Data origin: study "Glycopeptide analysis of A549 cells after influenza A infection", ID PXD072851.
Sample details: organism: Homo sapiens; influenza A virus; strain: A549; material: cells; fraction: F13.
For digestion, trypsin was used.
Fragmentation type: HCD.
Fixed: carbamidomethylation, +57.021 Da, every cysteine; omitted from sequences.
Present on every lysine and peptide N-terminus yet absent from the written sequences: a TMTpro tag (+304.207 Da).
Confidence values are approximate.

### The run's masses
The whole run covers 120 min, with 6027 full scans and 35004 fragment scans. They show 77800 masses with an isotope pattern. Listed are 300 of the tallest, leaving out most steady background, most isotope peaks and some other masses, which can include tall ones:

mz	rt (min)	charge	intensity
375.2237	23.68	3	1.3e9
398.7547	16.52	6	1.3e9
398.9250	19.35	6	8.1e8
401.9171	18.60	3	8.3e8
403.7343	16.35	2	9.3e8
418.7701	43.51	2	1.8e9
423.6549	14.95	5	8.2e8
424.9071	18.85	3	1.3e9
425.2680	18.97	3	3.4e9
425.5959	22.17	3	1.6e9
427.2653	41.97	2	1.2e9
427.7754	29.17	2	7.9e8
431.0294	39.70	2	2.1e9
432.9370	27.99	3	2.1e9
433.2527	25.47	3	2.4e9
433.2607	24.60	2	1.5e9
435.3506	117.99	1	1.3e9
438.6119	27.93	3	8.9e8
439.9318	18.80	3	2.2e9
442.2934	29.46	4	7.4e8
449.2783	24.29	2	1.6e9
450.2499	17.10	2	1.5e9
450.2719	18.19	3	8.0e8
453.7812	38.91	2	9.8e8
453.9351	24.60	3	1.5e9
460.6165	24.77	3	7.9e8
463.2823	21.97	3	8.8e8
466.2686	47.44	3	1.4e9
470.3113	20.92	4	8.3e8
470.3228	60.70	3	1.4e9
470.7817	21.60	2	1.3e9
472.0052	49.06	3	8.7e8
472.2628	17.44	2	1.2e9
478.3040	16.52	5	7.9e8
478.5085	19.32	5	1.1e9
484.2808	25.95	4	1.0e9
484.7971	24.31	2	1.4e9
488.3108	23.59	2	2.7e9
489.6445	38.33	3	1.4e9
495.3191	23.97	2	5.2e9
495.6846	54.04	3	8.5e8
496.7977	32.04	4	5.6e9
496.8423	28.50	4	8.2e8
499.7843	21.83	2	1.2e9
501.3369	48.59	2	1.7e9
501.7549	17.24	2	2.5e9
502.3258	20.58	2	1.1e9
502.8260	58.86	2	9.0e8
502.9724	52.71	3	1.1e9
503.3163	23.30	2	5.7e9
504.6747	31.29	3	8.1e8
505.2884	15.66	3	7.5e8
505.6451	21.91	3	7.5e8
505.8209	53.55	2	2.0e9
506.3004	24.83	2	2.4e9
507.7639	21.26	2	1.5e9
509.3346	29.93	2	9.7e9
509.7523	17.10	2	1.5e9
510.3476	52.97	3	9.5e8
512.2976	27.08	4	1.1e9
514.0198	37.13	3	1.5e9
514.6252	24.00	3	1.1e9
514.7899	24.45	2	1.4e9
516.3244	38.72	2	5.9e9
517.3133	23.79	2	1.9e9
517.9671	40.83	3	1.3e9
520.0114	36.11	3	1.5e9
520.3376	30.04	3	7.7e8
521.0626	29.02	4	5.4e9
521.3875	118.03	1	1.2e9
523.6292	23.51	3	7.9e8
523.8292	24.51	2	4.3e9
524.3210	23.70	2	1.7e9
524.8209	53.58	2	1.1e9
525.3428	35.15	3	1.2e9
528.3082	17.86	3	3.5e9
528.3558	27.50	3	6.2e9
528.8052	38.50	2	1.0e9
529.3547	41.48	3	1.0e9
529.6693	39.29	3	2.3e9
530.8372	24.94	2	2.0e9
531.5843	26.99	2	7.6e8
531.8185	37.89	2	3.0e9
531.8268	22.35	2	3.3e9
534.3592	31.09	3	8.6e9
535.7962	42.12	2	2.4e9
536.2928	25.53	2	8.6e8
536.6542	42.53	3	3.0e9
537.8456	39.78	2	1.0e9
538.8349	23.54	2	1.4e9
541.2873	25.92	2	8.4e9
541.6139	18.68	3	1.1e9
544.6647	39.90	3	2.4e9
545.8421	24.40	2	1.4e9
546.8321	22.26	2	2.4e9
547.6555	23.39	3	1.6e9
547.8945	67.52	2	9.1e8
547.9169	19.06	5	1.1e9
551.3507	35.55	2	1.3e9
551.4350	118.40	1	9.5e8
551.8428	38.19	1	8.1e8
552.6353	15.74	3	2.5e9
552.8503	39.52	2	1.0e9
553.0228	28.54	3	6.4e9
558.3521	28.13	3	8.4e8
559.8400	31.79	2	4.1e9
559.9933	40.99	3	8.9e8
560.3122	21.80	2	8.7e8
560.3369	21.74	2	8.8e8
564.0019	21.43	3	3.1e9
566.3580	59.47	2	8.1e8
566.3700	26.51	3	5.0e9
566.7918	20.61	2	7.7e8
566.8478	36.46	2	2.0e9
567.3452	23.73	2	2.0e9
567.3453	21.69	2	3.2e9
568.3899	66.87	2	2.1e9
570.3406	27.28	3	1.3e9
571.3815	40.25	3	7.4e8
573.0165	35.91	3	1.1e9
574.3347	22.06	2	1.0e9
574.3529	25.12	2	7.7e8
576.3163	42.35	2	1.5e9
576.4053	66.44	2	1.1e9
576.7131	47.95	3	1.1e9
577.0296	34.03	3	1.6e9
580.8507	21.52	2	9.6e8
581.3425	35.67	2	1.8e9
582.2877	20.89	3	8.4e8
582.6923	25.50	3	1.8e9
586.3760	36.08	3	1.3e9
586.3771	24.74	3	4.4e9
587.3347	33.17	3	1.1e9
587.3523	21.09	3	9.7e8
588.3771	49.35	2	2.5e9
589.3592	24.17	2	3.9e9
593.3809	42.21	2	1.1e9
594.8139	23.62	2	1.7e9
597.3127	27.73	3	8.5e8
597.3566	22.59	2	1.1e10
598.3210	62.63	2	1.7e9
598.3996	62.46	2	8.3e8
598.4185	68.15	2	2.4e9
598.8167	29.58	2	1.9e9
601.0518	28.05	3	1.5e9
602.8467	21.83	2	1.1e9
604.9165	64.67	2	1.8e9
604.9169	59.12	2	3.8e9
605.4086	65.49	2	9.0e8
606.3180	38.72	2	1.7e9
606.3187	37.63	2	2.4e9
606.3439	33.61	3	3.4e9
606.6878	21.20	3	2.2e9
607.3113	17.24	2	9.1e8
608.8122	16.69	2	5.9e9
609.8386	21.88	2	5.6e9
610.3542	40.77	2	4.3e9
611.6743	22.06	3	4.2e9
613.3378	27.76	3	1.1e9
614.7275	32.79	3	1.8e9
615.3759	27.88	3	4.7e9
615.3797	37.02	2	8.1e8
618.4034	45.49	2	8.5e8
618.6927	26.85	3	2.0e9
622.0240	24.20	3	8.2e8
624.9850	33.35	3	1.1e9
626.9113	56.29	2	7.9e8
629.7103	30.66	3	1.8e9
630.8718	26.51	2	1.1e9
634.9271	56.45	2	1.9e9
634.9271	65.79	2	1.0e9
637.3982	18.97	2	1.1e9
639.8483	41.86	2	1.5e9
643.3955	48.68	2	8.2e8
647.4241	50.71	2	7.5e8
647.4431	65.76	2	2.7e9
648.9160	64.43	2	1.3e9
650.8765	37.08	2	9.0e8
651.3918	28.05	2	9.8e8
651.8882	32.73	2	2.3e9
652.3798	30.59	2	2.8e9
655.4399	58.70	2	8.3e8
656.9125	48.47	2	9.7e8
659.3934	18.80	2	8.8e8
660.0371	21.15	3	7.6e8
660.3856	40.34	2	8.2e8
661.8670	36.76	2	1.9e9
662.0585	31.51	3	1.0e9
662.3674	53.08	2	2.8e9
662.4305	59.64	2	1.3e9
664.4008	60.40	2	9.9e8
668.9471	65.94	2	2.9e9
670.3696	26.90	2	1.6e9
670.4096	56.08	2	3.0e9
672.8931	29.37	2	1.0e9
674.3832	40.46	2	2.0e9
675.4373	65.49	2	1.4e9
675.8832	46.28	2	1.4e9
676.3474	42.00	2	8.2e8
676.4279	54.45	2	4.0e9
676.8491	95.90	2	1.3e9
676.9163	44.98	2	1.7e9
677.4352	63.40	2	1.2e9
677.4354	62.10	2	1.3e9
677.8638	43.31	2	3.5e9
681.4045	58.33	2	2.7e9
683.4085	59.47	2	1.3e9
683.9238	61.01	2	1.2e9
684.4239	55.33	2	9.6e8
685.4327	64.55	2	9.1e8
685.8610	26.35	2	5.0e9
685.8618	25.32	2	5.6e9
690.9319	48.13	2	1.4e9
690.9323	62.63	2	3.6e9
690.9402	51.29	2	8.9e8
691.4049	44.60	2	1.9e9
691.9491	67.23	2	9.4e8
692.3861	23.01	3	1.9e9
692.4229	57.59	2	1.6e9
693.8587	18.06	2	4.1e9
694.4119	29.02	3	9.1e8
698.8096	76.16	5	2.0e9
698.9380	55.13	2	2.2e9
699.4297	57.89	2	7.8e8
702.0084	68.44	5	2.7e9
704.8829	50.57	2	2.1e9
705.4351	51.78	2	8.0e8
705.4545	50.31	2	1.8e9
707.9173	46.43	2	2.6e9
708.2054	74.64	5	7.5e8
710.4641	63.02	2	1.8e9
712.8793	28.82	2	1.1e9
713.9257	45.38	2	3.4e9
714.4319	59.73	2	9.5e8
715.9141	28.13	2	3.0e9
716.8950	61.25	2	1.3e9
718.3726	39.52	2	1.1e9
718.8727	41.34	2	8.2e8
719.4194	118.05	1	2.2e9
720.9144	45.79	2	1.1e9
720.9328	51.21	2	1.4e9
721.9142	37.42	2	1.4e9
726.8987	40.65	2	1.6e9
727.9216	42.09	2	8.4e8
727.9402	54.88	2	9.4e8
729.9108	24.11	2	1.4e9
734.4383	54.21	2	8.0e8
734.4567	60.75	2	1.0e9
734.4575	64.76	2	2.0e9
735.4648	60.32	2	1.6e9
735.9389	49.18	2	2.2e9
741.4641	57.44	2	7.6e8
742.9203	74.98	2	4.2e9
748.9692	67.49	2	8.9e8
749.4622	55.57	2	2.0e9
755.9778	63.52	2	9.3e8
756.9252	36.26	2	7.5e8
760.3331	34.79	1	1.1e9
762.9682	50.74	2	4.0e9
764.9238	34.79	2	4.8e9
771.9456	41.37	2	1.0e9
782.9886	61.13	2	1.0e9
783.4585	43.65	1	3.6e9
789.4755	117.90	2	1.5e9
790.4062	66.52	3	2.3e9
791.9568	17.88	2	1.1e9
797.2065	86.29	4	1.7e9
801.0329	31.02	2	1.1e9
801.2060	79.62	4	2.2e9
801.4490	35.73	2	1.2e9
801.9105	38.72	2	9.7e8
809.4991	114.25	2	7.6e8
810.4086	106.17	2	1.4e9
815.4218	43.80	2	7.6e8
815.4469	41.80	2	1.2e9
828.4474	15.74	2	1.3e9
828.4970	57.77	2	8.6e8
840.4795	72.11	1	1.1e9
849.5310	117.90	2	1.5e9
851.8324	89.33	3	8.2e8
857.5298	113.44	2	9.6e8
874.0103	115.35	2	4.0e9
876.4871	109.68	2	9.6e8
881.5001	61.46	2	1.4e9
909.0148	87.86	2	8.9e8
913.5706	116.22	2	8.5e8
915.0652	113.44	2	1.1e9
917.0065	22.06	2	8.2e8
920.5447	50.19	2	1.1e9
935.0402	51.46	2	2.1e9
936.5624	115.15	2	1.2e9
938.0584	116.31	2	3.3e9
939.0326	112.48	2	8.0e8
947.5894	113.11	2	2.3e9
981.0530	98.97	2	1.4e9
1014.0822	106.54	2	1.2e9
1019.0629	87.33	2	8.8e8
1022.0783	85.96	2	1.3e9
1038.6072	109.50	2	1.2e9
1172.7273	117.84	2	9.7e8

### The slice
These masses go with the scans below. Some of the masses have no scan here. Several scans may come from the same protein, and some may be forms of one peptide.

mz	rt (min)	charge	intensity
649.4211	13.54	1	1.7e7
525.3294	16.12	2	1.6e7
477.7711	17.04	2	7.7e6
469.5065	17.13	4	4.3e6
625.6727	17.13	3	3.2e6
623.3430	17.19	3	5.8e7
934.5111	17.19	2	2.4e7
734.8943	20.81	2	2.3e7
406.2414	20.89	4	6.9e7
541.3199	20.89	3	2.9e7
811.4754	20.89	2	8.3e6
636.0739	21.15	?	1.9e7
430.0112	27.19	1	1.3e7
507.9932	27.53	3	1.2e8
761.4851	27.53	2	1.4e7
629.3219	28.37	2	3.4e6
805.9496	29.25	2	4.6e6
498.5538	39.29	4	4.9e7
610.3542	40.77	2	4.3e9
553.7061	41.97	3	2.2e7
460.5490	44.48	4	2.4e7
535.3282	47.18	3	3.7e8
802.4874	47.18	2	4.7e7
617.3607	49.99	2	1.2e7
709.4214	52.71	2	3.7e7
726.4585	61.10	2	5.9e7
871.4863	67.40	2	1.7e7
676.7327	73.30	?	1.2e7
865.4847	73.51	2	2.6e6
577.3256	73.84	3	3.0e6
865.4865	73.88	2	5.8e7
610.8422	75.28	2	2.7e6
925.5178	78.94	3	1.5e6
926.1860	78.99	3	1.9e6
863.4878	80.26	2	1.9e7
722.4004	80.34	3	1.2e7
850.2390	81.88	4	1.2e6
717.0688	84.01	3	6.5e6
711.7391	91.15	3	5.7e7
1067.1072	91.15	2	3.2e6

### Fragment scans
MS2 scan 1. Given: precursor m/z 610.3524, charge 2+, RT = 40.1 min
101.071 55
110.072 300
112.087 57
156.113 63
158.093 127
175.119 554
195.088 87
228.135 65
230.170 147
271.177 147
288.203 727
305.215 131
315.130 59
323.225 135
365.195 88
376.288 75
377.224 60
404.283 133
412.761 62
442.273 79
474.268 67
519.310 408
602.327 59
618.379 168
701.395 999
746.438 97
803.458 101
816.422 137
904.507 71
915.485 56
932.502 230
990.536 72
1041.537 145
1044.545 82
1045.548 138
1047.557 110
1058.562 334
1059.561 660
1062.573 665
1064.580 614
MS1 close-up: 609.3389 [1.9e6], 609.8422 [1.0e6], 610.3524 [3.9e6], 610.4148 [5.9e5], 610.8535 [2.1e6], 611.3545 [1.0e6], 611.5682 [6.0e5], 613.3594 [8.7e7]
Putative IDs:
  VDVQGEIR [0.99]
From: AP-4 complex subunit mu-1 (AP4M1, O00189)
What each peak is: 175.119 y1, 288.203 y2, 474.268 y4, 602.327 y5, 701.395 y6, 816.422 y7, 404.283 b1, 519.310 b2, 618.379 b3, 746.438 b4, 803.458 b5, 932.502 b6, 158.093 y1-NH3, 271.177 y2-NH3, 376.288 a1, 904.507 a6, 228.135 int VQ, 315.130 int QGE, 101.071 imm. Q, 112.087 imm. R-NH3, 305.215 intact tag

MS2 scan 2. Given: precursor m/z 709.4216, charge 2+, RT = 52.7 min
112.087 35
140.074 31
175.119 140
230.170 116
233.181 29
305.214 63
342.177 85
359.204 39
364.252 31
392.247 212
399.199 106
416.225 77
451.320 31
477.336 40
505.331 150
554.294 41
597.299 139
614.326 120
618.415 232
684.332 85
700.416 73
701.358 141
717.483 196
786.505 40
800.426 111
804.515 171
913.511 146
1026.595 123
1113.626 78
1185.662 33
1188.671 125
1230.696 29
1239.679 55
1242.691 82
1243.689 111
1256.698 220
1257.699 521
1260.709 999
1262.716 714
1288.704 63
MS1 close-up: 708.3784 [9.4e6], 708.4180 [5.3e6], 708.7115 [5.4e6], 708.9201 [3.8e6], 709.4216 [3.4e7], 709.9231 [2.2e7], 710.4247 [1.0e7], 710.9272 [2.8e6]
Putative IDs:
  SILVSPTGPSR [0.99]
From: Ribosomal RNA processing protein 1 homolog B (RRP1B, Q14684)
What each peak is: 175.119 y1, 359.204 y3, 416.225 y4, 614.326 y6, 701.358 y7, 800.426 y8, 913.511 y9, 1026.595 y10, 392.247 b1, 505.331 b2, 618.415 b3, 717.483 b4, 804.515 b5, 342.177 y3-NH3, 399.199 y4-NH3, 597.299 y6-NH3, 684.332 y7-NH3, 786.505 b5-H2O, 364.252 a1, 477.336 a2, 700.416 precursor-H2O++, 112.087 imm. R-NH3, 305.214 intact tag

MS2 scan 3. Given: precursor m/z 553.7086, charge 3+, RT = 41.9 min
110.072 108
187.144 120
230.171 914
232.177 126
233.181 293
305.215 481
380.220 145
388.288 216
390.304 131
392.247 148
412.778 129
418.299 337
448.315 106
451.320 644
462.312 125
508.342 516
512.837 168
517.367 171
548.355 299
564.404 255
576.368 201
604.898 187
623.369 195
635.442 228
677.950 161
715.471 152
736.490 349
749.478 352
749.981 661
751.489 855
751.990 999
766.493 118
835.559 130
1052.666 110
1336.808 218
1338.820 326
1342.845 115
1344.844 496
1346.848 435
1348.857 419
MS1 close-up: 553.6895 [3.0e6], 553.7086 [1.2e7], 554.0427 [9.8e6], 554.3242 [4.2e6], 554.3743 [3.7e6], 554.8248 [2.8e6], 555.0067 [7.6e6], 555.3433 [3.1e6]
Putative IDs:
  SKVTAIK [0.90]
From: BET1 homolog (BET1, O15155)
What each peak is: 451.320 y1, 564.404 y2, 635.442 y3, 736.490 y4, 835.559 y5, 392.247 b1, 412.778 b2++, 462.312 b3++, 512.837 b4++, 548.355 b5++, 604.898 b6++, 305.215 intact tag

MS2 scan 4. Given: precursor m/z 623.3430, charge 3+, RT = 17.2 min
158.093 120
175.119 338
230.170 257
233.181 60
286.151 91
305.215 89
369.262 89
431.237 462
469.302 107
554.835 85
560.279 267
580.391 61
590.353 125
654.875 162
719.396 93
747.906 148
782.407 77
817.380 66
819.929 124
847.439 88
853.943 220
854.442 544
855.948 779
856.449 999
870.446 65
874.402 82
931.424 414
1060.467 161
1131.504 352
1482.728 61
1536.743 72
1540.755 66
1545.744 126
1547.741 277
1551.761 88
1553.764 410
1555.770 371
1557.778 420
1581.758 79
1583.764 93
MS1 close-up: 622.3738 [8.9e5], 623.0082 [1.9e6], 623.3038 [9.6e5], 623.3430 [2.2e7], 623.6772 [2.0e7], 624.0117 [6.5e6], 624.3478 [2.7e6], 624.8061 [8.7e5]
Putative IDs:
  KAEGGGAEEGAGAR [0.99]
From: Cleavage and polyadenylation specificity factor subunit 1 (CPSF1, Q10570)
What each peak is: 175.119 y1, 431.237 y5, 560.279 y6, 817.380 y9, 874.402 y10, 931.424 y11, 1060.467 y12, 1131.504 y13, 369.262 b1++, 469.302 b3++, 554.835 b6++, 590.353 b7++, 654.875 b8++, 719.396 b9++, 747.906 b10++, 158.093 y1-NH3, 286.151 y3-NH3, 305.215 intact tag

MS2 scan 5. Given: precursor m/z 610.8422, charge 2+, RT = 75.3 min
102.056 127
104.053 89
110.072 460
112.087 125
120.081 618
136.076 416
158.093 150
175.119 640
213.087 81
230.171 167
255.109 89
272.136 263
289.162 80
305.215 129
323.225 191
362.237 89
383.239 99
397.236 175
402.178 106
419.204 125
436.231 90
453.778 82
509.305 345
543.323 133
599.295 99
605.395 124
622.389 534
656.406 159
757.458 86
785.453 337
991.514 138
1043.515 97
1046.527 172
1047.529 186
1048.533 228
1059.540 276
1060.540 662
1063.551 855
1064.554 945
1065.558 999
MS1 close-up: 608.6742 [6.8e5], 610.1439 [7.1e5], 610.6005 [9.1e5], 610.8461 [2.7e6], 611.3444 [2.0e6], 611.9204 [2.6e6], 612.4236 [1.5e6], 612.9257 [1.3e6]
Putative IDs:
  GFLYFNR [0.99]
From: Cleavage and polyadenylation specificity factor subunit 1 (CPSF1, Q10570)
What each peak is: 175.119 y1, 289.162 y2, 436.231 y3, 599.295 y4, 362.237 b1, 509.305 b2, 622.389 b3, 785.453 b4, 158.093 y1-NH3, 272.136 y2-NH3, 419.204 y3-NH3, 757.458 a4, 112.087 imm. R-NH3, 120.081 imm. F, 136.076 imm. Y, 305.215 intact tag

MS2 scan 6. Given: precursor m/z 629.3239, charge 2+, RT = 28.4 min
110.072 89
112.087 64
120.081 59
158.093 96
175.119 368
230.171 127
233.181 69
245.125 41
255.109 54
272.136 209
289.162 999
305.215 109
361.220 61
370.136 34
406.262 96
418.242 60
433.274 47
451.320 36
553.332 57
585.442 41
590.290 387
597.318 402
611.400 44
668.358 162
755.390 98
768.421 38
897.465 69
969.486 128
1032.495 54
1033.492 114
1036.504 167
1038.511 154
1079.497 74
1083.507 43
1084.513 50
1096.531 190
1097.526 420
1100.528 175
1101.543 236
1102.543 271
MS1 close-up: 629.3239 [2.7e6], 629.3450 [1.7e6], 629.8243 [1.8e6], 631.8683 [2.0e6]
Putative IDs:
  TFDSVDNR [0.99]
From: Protein capicua homolog (CIC, Q96RK0)
What each peak is: 175.119 y1, 289.162 y2, 590.290 y5, 406.262 b1, 553.332 b2, 668.358 b3, 755.390 b4, 969.486 b6, 158.093 y1-NH3, 272.136 y2-NH3, 112.087 imm. R-NH3, 120.081 imm. F, 305.215 intact tag

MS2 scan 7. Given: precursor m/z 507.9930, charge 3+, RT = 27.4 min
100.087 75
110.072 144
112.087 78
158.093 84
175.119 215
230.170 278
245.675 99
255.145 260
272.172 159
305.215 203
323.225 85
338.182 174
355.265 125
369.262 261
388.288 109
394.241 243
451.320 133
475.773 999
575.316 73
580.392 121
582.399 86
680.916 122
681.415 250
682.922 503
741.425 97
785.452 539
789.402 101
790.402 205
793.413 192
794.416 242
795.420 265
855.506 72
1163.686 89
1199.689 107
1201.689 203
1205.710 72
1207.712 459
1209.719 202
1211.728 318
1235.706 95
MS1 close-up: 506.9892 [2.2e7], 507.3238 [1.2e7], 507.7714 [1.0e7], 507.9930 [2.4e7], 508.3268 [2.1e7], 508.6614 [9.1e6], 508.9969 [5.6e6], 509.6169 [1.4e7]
Putative IDs:
  KPLTTTPR [0.99]
From: Ribosomal RNA processing protein 1 homolog B (RRP1B, Q14684)
What each peak is: 175.119 y1, 272.172 y2, 575.316 y5, 785.452 y7, 369.262 b1++, 158.093 y1-NH3, 255.145 y2-NH3, 112.087 imm. R-NH3, 305.215 intact tag

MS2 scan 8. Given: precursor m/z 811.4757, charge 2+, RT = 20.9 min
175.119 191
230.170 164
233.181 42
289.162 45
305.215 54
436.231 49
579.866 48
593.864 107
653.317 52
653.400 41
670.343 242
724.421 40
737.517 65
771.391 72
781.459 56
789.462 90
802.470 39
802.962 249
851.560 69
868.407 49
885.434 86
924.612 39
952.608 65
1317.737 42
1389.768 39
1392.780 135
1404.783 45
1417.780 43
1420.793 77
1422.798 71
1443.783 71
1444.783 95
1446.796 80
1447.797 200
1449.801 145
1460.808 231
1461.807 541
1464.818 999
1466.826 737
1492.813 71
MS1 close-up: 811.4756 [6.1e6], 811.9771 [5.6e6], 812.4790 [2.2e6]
Putative IDs:
  KNTPHFNR [0.99]
From: Ribosomal RNA processing protein 1 homolog B (RRP1B, Q14684)
What each peak is: 175.119 y1, 289.162 y2, 436.231 y3, 670.343 y5, 771.391 y6, 885.434 y7, 737.517 b1, 851.560 b2, 952.608 b3, 593.864 b5++, 724.421 b7++, 653.317 y5-NH3, 868.407 y7-NH3, 924.612 a3, 802.470 precursor-H2O++, 802.962 precursor-NH3++, 305.215 intact tag

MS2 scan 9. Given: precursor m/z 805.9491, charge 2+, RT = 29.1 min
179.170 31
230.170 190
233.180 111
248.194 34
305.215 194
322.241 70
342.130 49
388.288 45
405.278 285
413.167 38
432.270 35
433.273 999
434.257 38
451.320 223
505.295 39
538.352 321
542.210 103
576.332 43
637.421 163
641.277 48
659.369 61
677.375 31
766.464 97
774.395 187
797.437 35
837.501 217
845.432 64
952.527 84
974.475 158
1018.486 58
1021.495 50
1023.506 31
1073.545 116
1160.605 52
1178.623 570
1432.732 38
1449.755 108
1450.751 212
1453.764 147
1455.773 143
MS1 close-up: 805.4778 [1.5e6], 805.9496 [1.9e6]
Putative IDs:
  QPEDAEVSK [0.99]
From: Protein capicua homolog (CIC, Q96RK0)
What each peak is: 451.320 y1, 538.352 y2, 637.421 y3, 766.464 y4, 837.501 y5, 952.527 y6, 1178.623 y8, 433.273 b1, 659.369 b3, 774.395 b4, 845.432 b5, 974.475 b6, 1073.545 b7, 1160.605 y8-H2O, 405.278 a1, 797.437 precursor-NH3++, 342.130 int PED, 413.167 int PEDA, 542.210 int PEDAE, 641.277 int PEDAEV, 305.215 intact tag

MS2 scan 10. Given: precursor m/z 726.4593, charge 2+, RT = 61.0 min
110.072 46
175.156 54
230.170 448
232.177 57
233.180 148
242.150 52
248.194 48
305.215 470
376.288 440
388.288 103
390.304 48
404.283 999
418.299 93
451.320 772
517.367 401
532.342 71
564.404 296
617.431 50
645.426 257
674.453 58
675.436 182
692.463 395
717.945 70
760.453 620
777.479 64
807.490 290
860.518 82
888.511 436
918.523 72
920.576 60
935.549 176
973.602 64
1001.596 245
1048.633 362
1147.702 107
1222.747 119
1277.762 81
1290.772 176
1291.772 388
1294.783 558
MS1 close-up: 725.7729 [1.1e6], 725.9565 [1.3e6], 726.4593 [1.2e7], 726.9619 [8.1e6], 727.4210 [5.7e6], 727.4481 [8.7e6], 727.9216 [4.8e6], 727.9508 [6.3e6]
Putative IDs:
  VLQDQLK [0.99]
From: Golgi membrane protein 1 (GOLM1, Q8NBJ4)
What each peak is: 451.320 y1, 564.404 y2, 692.463 y3, 807.490 y4, 935.549 y5, 1048.633 y6, 404.283 b1, 517.367 b2, 645.426 b3, 760.453 b4, 888.511 b5, 1001.596 b6, 674.453 y3-H2O, 675.436 y3-NH3, 918.523 y5-NH3, 376.288 a1, 617.431 a3, 860.518 a5, 973.602 a6, 717.945 precursor-NH3++, 242.150 int LQ, 305.215 intact tag

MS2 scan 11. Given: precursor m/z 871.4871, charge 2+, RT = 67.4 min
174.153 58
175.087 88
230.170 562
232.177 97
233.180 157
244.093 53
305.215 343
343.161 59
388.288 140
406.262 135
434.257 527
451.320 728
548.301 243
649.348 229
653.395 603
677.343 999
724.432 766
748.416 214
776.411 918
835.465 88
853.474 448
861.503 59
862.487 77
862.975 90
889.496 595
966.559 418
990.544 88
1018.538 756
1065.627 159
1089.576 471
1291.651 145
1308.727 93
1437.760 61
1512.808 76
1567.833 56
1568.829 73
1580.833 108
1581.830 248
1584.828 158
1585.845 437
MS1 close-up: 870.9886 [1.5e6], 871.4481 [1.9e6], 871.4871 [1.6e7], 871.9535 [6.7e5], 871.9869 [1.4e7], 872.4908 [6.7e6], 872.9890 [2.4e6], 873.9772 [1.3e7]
Putative IDs:
  ENEVLEAW[Oxidation]K [0.90]
From: Spectrin beta chain, non-erythrocytic 1 (SPTBN1, Q01082)
What each peak is: 451.320 y1, 653.395 y2, 724.432 y3, 853.474 y4, 966.559 y5, 1065.627 y6, 434.257 b1, 548.301 b2, 677.343 b3, 776.411 b4, 889.496 b5, 1018.538 b6, 1089.576 b7, 1291.651 b8, 835.465 y4-H2O, 406.262 a1, 649.348 a3, 748.416 a4, 861.503 a5, 990.544 a6, 862.487 precursor-H2O++, 862.975 precursor-NH3++, 244.093 int NE, 343.161 int NEV, 305.215 intact tag

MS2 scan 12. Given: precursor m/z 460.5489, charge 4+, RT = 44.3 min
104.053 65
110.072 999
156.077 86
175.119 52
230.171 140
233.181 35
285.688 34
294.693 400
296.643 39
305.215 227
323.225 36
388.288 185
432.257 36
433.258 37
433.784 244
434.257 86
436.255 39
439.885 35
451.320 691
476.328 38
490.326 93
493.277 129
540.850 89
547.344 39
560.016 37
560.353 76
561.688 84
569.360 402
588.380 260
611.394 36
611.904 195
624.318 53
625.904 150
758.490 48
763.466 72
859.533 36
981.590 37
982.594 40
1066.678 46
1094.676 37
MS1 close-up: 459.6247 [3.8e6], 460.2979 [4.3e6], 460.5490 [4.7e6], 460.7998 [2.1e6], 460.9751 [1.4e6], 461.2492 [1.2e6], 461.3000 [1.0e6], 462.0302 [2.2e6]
Putative IDs:
  EKLTGLHK at M+1 [0.99]
From: Spectrin beta chain, non-erythrocytic 1 (SPTBN1, Q01082)
What each peak is: 451.320 y1, 588.380 y2, 294.693 y2++, 758.490 y4, 859.533 y5, 434.257 b1, 433.784 b2++, 490.326 b3++, 540.850 b4++, 569.360 b5++, 625.904 b6++, 560.353 b5-H2O++, 110.072 imm. H, 305.215 intact tag

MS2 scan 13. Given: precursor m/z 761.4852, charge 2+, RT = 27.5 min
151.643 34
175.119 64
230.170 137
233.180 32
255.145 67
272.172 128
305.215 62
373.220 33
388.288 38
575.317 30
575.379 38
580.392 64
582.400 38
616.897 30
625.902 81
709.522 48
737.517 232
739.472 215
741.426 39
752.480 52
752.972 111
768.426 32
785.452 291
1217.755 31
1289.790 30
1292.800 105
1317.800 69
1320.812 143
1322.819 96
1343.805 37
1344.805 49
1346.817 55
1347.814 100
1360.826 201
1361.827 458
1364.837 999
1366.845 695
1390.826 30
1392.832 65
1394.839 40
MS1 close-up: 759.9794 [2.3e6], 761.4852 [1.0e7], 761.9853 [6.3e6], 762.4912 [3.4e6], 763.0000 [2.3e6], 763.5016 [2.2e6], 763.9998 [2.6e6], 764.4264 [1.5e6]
The same neutral mass as scan 7, at another charge and at about the same time. Recurring here: scan 7's y1, y2, y5 and y7.
Putative IDs:
  KPLTTTPR [0.99]
From: Ribosomal RNA processing protein 1 homolog B (RRP1B, Q14684)
What each peak is: 175.119 y1, 272.172 y2, 373.220 y3, 575.317 y5, 785.452 y7, 737.517 b1, 575.379 b5++, 625.902 b6++, 255.145 y2-NH3, 768.426 y7-NH3, 616.897 b6-H2O++, 709.522 a1, 752.480 precursor-H2O++, 752.972 precursor-NH3++, 305.215 intact tag

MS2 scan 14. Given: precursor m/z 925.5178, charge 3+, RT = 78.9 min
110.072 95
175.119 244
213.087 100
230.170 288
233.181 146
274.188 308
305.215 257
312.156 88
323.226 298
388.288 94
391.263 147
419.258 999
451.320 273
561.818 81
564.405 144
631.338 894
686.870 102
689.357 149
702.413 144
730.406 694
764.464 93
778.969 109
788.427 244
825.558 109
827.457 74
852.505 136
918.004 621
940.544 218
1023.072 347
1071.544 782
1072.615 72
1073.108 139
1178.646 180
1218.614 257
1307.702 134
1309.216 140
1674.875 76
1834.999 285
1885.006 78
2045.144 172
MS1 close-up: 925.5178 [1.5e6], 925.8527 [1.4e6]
Putative IDs:
  NPDVPLPSKFPGEVGTAGEVR [0.99]
From: Protein capicua homolog (CIC, Q96RK0)
What each peak is: 175.119 y1, 274.188 y2, 689.357 y7, 788.427 y8, 1071.544 y11, 1218.614 y12, 1834.999 y15, 918.004 y15++, 2045.144 y17, 1023.072 y17++, 1072.615 y18++, 1178.646 y20++, 419.258 b1, 631.338 b3, 730.406 b4, 827.457 b5, 940.544 b6, 778.969 b9++, 852.505 b10++, 391.263 a1, 702.413 a4, 213.087 int PD, 312.156 int PDV, 764.464 int PSKF, 305.215 intact tag, 1073.108 y18++ iso1

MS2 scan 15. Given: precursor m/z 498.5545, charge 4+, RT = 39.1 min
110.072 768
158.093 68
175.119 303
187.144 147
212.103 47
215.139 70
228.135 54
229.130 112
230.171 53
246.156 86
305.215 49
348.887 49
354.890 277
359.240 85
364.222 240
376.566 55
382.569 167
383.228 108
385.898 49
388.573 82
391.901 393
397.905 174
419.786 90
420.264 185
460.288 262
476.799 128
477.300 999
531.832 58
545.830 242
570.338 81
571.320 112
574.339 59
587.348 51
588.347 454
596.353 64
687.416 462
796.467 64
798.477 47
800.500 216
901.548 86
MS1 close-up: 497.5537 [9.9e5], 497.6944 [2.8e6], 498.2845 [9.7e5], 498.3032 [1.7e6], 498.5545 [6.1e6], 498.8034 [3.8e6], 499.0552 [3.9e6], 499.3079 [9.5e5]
Putative IDs:
  TKDHTLVQTIAR [0.99]
From: Ribosomal RNA processing protein 1 homolog B (RRP1B, Q14684)
What each peak is: 175.119 y1, 246.156 y2, 359.240 y3, 460.288 y4, 588.347 y5, 687.416 y6, 800.500 y7, 901.548 y8, 419.786 b2++, 477.300 b3++, 545.830 b4++, 364.222 b4+++, 596.353 b5++, 397.905 b5+++, 158.093 y1-NH3, 229.130 y2-NH3, 570.338 y5-H2O, 571.320 y5-NH3, 587.348 b5-H2O++, 187.144 int TL-CO, 215.139 int TL, 228.135 int VQ, 110.072 imm. H, 305.215 intact tag

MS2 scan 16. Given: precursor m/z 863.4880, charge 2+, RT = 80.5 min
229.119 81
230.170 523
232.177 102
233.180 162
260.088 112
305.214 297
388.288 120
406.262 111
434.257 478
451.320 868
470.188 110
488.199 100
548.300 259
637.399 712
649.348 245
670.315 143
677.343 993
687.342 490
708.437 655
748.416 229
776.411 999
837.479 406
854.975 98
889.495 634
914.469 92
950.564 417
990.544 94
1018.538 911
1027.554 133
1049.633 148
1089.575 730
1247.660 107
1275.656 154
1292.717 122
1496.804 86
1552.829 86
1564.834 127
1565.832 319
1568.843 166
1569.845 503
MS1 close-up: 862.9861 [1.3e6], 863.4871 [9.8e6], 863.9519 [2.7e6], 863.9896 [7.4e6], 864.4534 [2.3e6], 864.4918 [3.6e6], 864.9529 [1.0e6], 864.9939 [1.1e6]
Against scan 11, the neutral mass is about 16.00 Da lighter. Recurring here: scan 11's b1, b2, b3, b4, b5, b6, b7 and y1. Moved by the same mass: that scan's b8 to 1275.656, y2 to 637.399, y3 to 708.437, y4 to 837.479, y5 to 950.564.
Putative IDs:
  ENEVLEAWK [0.99]
From: Spectrin beta chain, non-erythrocytic 1 (SPTBN1, Q01082)
What each peak is: 451.320 y1, 637.399 y2, 708.437 y3, 837.479 y4, 950.564 y5, 1049.633 y6, 1292.717 y8, 434.257 b1, 548.300 b2, 677.343 b3, 776.411 b4, 889.495 b5, 1018.538 b6, 1089.575 b7, 1275.656 b8, 406.262 a1, 649.348 a3, 748.416 a4, 990.544 a6, 1247.660 a8, 854.975 precursor-NH3++, 229.119 int EV, 305.214 intact tag

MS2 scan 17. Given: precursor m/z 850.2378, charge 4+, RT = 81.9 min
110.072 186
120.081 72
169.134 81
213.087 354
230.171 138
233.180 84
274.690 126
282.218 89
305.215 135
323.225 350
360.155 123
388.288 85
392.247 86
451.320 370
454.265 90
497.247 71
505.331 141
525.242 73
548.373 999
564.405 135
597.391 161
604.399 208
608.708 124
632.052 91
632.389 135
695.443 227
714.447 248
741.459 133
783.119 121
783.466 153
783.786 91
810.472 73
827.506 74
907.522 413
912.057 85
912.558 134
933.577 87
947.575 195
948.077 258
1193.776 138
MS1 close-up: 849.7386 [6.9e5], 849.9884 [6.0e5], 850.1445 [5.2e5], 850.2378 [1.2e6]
Putative IDs:
  KTELLPHPGALGAPGAGGGGAAPDFPK at M+2 [0.90]
From: Protein capicua homolog (CIC, Q96RK0)
What each peak is: 451.320 y1, 548.373 y2, 274.690 y2++, 695.443 y3, 810.472 y4, 907.522 y5, 454.265 y5++, 1193.776 b5, 597.391 b5++, 714.447 b7++, 912.057 b12++, 947.575 b13++, 632.052 b13+++, 783.119 b20+++, 213.087 int PD, 360.155 int PDF, 110.072 imm. H, 120.081 imm. F, 305.215 intact tag, 632.389 b13+++ iso1, 912.558 b12++ iso1, 948.077 b13++ iso1

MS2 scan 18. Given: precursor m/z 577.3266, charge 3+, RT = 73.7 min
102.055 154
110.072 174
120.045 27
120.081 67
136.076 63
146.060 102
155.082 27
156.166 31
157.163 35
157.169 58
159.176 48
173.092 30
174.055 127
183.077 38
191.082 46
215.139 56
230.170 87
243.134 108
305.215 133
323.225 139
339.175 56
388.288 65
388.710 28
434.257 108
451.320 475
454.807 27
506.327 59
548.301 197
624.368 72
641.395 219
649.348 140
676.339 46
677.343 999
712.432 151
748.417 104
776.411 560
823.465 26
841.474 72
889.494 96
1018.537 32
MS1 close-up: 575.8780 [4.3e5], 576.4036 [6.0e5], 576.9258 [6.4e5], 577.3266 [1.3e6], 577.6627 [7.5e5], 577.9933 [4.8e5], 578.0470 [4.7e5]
Relative to scan 16, this peptide measures about 4.00 Da heavier. The peaks in common include scan 16's b1, b2, b3, b4, b5, b6 and y1. Moved by the same mass: that scan's y2 to 641.395, y3 to 712.432, y4 to 841.474.
Putative IDs:
  ENEVLEAW[Trp->Kynurenin]K [0.90]
From: Spectrin beta chain, non-erythrocytic 1 (SPTBN1, Q01082)
What each peak is: 451.320 y1, 641.395 y2, 712.432 y3, 841.474 y4, 434.257 b1, 548.301 b2, 677.343 b3, 776.411 b4, 889.494 b5, 1018.537 b6, 624.368 y2-NH3, 823.465 y4-H2O, 649.348 a3, 748.417 a4, 215.139 int LE-CO, 243.134 int LE, 102.055 imm. E, 305.215 intact tag

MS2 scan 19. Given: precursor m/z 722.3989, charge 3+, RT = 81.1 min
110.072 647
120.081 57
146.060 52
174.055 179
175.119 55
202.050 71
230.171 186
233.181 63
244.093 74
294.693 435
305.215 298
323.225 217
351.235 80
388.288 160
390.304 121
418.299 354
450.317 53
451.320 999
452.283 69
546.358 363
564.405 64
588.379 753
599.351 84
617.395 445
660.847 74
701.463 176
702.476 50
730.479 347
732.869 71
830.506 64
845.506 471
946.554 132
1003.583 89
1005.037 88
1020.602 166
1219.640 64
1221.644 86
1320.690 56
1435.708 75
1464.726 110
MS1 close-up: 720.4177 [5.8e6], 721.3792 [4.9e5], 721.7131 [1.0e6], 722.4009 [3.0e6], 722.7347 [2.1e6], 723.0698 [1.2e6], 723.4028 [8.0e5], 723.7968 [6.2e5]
Putative IDs:
  LQALDTGW[Dioxidation]NELHK [0.90]
From: Spectrin beta chain, non-erythrocytic 1 (SPTBN1, Q01082)
What each peak is: 451.320 y1, 588.379 y2, 294.693 y2++, 701.463 y3, 351.235 y3++, 830.506 y4, 1219.640 y7, 1320.690 y8, 660.847 y8++, 1435.708 y9, 418.299 b1, 546.358 b2, 617.395 b3, 730.479 b4, 845.506 b5, 946.554 b6, 1003.583 b7, 1221.644 b8, 1464.726 b10, 390.304 a1, 244.093 int NE, 110.072 imm. H, 305.215 intact tag

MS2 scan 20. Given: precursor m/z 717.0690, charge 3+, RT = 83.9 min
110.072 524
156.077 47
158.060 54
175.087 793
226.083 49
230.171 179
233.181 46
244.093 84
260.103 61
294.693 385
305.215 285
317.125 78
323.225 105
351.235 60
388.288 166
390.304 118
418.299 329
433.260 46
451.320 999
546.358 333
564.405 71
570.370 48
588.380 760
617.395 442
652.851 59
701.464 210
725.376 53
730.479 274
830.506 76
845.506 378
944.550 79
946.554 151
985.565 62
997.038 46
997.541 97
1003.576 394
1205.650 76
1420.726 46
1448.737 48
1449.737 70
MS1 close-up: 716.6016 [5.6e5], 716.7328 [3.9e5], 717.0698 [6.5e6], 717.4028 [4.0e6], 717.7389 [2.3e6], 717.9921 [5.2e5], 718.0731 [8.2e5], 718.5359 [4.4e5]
Against scan 19, the neutral mass is about 15.99 Da lighter. The peaks in common include scan 19's b6, b7, y1, y2, y2++, y3, y3++ and y4. Shifted by that mass, divided by the ion's charge: that scan's b8 to 1205.650, b10 to 1448.737, y8++ to 652.851.
Putative IDs:
  LQALDTGW[Oxidation]NELHK [0.90]
From: Spectrin beta chain, non-erythrocytic 1 (SPTBN1, Q01082)
What each peak is: 451.320 y1, 588.380 y2, 294.693 y2++, 701.464 y3, 351.235 y3++, 830.506 y4, 944.550 y5, 652.851 y8++, 418.299 b1, 546.358 b2, 617.395 b3, 730.479 b4, 845.506 b5, 946.554 b6, 1003.576 b7, 1205.650 b8, 1448.737 b10, 570.370 y2-H2O, 985.565 b7-H2O, 390.304 a1, 226.083 int NE-H2O, 244.093 int NE, 260.103 int GW[Oxidation], 317.125 int W[Oxidation]N, 110.072 imm. H, 305.215 intact tag, 1449.737 b10 iso1

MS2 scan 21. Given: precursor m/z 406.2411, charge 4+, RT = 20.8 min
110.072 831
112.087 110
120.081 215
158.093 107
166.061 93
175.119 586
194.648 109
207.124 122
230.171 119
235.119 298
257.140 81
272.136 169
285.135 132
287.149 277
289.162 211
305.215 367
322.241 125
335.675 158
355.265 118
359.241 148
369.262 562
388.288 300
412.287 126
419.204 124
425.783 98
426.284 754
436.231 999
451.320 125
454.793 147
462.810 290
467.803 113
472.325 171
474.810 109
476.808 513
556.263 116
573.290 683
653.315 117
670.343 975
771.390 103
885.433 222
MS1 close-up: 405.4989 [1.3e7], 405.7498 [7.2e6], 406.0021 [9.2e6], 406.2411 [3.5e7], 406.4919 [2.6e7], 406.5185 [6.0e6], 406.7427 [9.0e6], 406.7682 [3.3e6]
Same neutral mass as scan 8, in a different charge state and at about the same time. Recurring here: that scan's y1, y2, y3, y5, y6 and y7.
Putative IDs:
  KNTPHFNR [0.99]
From: Ribosomal RNA processing protein 1 homolog B (RRP1B, Q14684)
What each peak is: 175.119 y1, 289.162 y2, 436.231 y3, 573.290 y4, 287.149 y4++, 670.343 y5, 335.675 y5++, 771.390 y6, 885.433 y7, 369.262 b1++, 426.284 b2++, 476.808 b3++, 158.093 y1-NH3, 272.136 y2-NH3, 419.204 y3-NH3, 556.263 y4-NH3, 653.315 y5-NH3, 467.803 b3-H2O++, 207.124 int PH-CO, 235.119 int PH, 257.140 int HF-CO, 285.135 int HF, 110.072 imm. H, 112.087 imm. R-NH3, 120.081 imm. F, 305.215 intact tag

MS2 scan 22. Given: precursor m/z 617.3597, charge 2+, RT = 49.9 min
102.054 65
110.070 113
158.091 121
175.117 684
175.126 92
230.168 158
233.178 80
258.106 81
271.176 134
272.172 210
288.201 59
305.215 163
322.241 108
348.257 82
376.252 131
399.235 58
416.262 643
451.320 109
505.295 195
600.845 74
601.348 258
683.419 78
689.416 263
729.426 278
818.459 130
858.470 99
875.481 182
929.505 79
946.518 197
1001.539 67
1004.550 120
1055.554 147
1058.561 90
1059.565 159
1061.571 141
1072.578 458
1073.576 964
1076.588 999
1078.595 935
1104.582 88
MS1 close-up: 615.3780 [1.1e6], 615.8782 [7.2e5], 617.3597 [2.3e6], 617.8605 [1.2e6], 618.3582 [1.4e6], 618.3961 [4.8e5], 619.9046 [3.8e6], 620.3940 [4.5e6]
Putative IDs:
  AELAEGALR [0.99]
From: AP-4 complex subunit mu-1 (AP4M1, O00189)
What each peak is: 175.117 y1, 288.201 y2, 416.262 y4, 729.426 y7, 858.470 y8, 376.252 b1, 505.295 b2, 689.416 b4, 818.459 b5, 875.481 b6, 946.518 b7, 158.091 y1-NH3, 271.176 y2-NH3, 399.235 y4-NH3, 348.257 a1, 258.106 int AEG, 102.054 imm. E, 305.215 intact tag

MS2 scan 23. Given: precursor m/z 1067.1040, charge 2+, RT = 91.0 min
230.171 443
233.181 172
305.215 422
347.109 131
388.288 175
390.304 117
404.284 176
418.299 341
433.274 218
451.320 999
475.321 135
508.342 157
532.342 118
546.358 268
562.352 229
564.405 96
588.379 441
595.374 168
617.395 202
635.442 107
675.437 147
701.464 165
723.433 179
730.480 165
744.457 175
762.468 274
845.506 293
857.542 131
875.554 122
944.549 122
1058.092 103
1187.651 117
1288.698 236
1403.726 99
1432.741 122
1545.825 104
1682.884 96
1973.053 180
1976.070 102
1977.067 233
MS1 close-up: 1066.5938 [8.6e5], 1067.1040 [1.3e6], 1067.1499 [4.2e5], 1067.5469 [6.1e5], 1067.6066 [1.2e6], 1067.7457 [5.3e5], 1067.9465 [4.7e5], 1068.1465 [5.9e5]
Against scan 20, this peptide measures about 15.99 Da lighter. Recurring here: that scan's b2, b3, b4, b5, y1, y2, y3 and y5. Shifted by that mass: that scan's b10 to 1432.741.
Putative IDs:
  LQALDTGWNELHK [0.99]
From: Spectrin beta chain, non-erythrocytic 1 (SPTBN1, Q01082)
What each peak is: 451.320 y1, 588.379 y2, 701.464 y3, 944.549 y5, 1187.651 y7, 1288.698 y8, 1403.726 y9, 418.299 b1, 546.358 b2, 617.395 b3, 730.480 b4, 845.506 b5, 1432.741 b10, 1545.825 b11, 1682.884 b12, 390.304 a1, 1058.092 precursor-H2O++, 305.215 intact tag

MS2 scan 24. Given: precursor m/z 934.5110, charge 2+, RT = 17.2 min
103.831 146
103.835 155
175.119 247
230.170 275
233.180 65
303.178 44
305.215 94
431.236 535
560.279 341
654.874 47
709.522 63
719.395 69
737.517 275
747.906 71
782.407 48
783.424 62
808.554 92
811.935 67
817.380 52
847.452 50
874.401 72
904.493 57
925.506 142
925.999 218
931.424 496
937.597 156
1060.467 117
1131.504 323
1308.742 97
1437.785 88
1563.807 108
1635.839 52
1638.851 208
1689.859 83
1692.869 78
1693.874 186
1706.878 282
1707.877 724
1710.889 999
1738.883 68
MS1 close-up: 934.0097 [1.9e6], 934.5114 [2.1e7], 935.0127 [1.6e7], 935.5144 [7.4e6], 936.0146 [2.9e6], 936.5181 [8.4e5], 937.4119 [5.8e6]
The same neutral mass as scan 4, at another charge and at about the same time. Recurring here: that scan's y1, y5, y6, y9, y10, y11, y12 and y13.
Putative IDs:
  KAEGGGAEEGAGAR [0.99]
From: Cleavage and polyadenylation specificity factor subunit 1 (CPSF1, Q10570)
What each peak is: 175.119 y1, 303.178 y3, 431.236 y5, 560.279 y6, 817.380 y9, 874.401 y10, 931.424 y11, 1060.467 y12, 1131.504 y13, 737.517 b1, 808.554 b2, 937.597 b3, 1308.742 b8, 654.874 b8++, 1437.785 b9, 719.395 b9++, 747.906 b10++, 783.424 b11++, 811.935 b12++, 847.452 b13++, 709.522 a1, 925.506 precursor-H2O++, 925.999 precursor-NH3++, 305.215 intact tag

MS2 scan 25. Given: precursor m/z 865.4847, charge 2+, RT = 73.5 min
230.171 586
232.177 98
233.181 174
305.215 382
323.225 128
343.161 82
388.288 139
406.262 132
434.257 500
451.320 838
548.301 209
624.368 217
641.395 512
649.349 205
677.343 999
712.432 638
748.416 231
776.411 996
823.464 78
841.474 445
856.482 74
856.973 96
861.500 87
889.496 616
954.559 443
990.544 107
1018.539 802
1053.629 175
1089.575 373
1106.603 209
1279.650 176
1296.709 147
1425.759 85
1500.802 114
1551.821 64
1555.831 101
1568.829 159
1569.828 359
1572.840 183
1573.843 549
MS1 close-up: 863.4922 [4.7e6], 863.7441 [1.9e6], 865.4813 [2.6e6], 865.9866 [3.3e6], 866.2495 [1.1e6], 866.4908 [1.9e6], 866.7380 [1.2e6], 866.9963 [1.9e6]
The same neutral mass as scan 18, at another charge and at about the same time. Recurring here: that scan's b3, b4, b5, b6, y1, y2, y3 and y4.
Putative IDs:
  ENEVLEAW[Trp->Kynurenin]K [0.90]
From: Spectrin beta chain, non-erythrocytic 1 (SPTBN1, Q01082)
What each peak is: 451.320 y1, 641.395 y2, 712.432 y3, 841.474 y4, 954.559 y5, 1053.629 y6, 1296.709 y8, 434.257 b1, 548.301 b2, 677.343 b3, 776.411 b4, 889.496 b5, 1018.539 b6, 1089.575 b7, 1279.650 b8, 624.368 y2-NH3, 823.464 y4-H2O, 406.262 a1, 649.349 a3, 748.416 a4, 861.500 a5, 990.544 a6, 856.482 precursor-H2O++, 856.973 precursor-NH3++, 343.161 int NEV, 305.215 intact tag

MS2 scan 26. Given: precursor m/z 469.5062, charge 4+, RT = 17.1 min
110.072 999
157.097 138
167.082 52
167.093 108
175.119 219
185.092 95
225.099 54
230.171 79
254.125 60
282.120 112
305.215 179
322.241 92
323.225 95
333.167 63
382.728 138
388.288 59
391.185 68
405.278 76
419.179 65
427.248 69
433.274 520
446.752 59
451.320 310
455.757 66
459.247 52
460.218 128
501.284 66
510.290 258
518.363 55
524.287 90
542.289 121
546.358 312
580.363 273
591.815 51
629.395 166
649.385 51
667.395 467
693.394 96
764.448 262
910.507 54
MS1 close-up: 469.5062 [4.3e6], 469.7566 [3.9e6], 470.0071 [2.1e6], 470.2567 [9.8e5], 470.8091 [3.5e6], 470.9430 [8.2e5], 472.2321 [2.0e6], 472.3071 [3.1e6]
Putative IDs:
  QLM[Oxidation]HSGHPSEK [0.99]
From: Spectrin beta chain, non-erythrocytic 1 (SPTBN1, Q01082)
What each peak is: 451.320 y1, 580.363 y2, 667.395 y3, 764.448 y4, 382.728 y4++, 591.815 y8++, 333.167 y9++++, 433.274 b1, 546.358 b2, 693.394 b3, 459.247 b5++, 649.385 y3-H2O, 629.395 b3-CH4SO, 910.507 b6-CH4SO, 405.278 a1, 518.363 a2, 157.097 int PS-CO, 167.082 int PS-H2O, 185.092 int PS, 225.099 int HS, 282.120 int HSG, 419.179 int HSGH, 110.072 imm. H, 305.215 intact tag

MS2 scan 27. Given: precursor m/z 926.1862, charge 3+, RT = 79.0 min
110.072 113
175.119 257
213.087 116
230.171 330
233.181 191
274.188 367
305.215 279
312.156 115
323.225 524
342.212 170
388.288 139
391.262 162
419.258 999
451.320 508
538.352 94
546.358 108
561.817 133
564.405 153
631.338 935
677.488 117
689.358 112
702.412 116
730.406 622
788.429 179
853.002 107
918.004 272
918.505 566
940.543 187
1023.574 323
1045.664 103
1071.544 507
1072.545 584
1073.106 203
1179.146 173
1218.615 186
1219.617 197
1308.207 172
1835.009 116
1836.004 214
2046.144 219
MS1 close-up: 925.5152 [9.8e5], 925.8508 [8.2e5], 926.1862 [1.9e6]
Putative IDs:
  NPDVPLPSKFPGEVGTAGEVR at M+2 [0.99]
From: Protein capicua homolog (CIC, Q96RK0)
What each peak is: 175.119 y1, 274.188 y2, 689.358 y7, 788.429 y8, 1071.544 y11, 1218.615 y12, 1835.009 y15, 918.004 y15++, 419.258 b1, 631.338 b3, 730.406 b4, 940.543 b6, 391.262 a1, 702.412 a4, 213.087 int PD, 312.156 int PDV, 305.215 intact tag, 918.505 y15++ iso1, 1072.545 y11 iso1, 1219.617 y12 iso1, 1836.004 y15 iso1

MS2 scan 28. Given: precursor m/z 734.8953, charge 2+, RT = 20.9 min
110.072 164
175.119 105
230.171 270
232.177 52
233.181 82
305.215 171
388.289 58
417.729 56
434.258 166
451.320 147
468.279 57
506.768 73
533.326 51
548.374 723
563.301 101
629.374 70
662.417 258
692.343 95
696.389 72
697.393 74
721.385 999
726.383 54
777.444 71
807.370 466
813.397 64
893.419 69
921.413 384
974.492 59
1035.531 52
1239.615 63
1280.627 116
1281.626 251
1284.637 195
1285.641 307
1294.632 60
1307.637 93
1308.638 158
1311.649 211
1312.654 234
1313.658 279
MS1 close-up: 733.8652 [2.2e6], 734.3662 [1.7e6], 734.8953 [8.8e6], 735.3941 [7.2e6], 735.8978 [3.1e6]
Putative IDs:
  EEEDNPK [0.99]
From: Cleavage and polyadenylation specificity factor subunit 1 (CPSF1, Q10570)
What each peak is: 451.320 y1, 548.374 y2, 662.417 y3, 777.444 y4, 1035.531 y6, 434.258 b1, 563.301 b2, 692.343 b3, 807.370 b4, 921.413 b5, 893.419 a5, 726.383 precursor-NH3++, 305.215 intact tag

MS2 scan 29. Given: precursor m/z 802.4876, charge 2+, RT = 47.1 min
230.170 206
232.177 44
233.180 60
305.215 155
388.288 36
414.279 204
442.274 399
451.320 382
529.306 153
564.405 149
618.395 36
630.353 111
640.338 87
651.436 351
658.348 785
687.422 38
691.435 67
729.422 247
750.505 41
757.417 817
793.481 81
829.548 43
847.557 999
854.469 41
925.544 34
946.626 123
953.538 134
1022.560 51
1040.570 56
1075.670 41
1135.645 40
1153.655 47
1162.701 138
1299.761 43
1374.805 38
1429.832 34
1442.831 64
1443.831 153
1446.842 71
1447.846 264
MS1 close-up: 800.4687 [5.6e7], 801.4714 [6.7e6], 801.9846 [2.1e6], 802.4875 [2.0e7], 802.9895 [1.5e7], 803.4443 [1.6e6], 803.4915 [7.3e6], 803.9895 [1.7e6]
Putative IDs:
  HSEVPVSLK [0.99]
From: Spectrin beta chain, non-erythrocytic 1 (SPTBN1, Q01082)
What each peak is: 451.320 y1, 564.405 y2, 651.436 y3, 750.505 y4, 847.557 y5, 946.626 y6, 1075.670 y7, 1162.701 y8, 442.274 b1, 529.306 b2, 658.348 b3, 757.417 b4, 854.469 b5, 953.538 b6, 1040.570 b7, 1153.655 b8, 829.548 y5-H2O, 640.338 b3-H2O, 1022.560 b7-H2O, 1135.645 b8-H2O, 414.279 a1, 630.353 a3, 729.422 a4, 925.544 a6, 793.481 precursor-H2O++, 305.215 intact tag

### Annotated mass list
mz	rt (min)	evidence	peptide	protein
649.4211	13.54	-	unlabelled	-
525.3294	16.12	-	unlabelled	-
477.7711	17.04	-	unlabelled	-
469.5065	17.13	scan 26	QLM[Oxidation]HSGHPSEK	SPTBN1
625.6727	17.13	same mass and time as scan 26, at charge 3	QLM[Oxidation]HSGHPSEK	SPTBN1
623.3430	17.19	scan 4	KAEGGGAEEGAGAR	CPSF1
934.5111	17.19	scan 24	KAEGGGAEEGAGAR	CPSF1
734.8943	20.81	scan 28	EEEDNPK	CPSF1
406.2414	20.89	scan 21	KNTPHFNR	RRP1B
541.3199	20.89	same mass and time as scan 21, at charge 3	KNTPHFNR	RRP1B
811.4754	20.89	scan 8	KNTPHFNR	RRP1B
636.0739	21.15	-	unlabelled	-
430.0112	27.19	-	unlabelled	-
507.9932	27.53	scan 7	KPLTTTPR	RRP1B
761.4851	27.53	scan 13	KPLTTTPR	RRP1B
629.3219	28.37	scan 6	TFDSVDNR	CIC
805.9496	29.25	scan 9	QPEDAEVSK	CIC
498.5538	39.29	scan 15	TKDHTLVQTIAR	RRP1B
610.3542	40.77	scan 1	VDVQGEIR	AP4M1
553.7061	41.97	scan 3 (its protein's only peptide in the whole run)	SKVTAIK	BET1 (rests on one peptide)
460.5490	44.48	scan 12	EKLTGLHK at M+1	SPTBN1
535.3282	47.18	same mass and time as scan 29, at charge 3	HSEVPVSLK	SPTBN1
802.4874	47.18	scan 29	HSEVPVSLK	SPTBN1
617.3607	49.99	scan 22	AELAEGALR	AP4M1
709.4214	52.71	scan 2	SILVSPTGPSR	RRP1B
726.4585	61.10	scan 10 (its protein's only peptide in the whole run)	VLQDQLK	GOLM1 (rests on one peptide)
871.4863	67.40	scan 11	ENEVLEAW[Oxidation]K	SPTBN1
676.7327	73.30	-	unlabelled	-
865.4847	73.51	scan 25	ENEVLEAW[Trp->Kynurenin]K	SPTBN1
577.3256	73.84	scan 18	ENEVLEAW[Trp->Kynurenin]K	SPTBN1
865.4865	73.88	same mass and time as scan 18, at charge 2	ENEVLEAW[Trp->Kynurenin]K	SPTBN1
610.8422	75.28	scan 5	GFLYFNR	CPSF1
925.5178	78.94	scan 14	NPDVPLPSKFPGEVGTAGEVR	CIC
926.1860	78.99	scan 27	NPDVPLPSKFPGEVGTAGEVR at M+2	CIC
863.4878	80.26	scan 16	ENEVLEAWK	SPTBN1
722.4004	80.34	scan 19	LQALDTGW[Dioxidation]NELHK	SPTBN1
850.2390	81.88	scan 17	KTELLPHPGALGAPGAGGGGAAPDFPK at M+2	CIC
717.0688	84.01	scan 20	LQALDTGW[Oxidation]NELHK	SPTBN1
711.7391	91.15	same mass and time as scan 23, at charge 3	LQALDTGWNELHK	SPTBN1
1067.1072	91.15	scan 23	LQALDTGWNELHK	SPTBN1

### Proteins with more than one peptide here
- Scans 1 and 22: 2 peptides of AP-4 complex subunit mu-1 (AP4M1, O00189). These scans cover residues 208-215 and 354-362 of its 453 residues.
- Scans 2, 7, 8, 13, 15 and 21: 4 peptides of Ribosomal RNA processing protein 1 homolog B (RRP1B, Q14684). These scans cover residues 203-214, 314-321, 702-712 and 742-749 of its 758 residues.
- Scans 4, 5, 24 and 28: 3 peptides of Cleavage and polyadenylation specificity factor subunit 1 (CPSF1, Q10570). These scans cover residues 545-551, 912-925 and 986-992 of its 1443 residues.
- Scans 6, 9, 14, 17 and 27: 4 peptides of Protein capicua homolog (CIC, Q96RK0). These scans cover residues 378-386, 715-741, 815-835 and 2250-2257 of its 2517 residues.
- Scans 11, 12, 16, 18, 19, 20, 23, 25, 26 and 29: 5 peptides of Spectrin beta chain, non-erythrocytic 1 (SPTBN1, Q01082). These scans cover residues 914-924, 1144-1156, 1353-1360, 1886-1894 and 2250-2258 of its 2364 residues.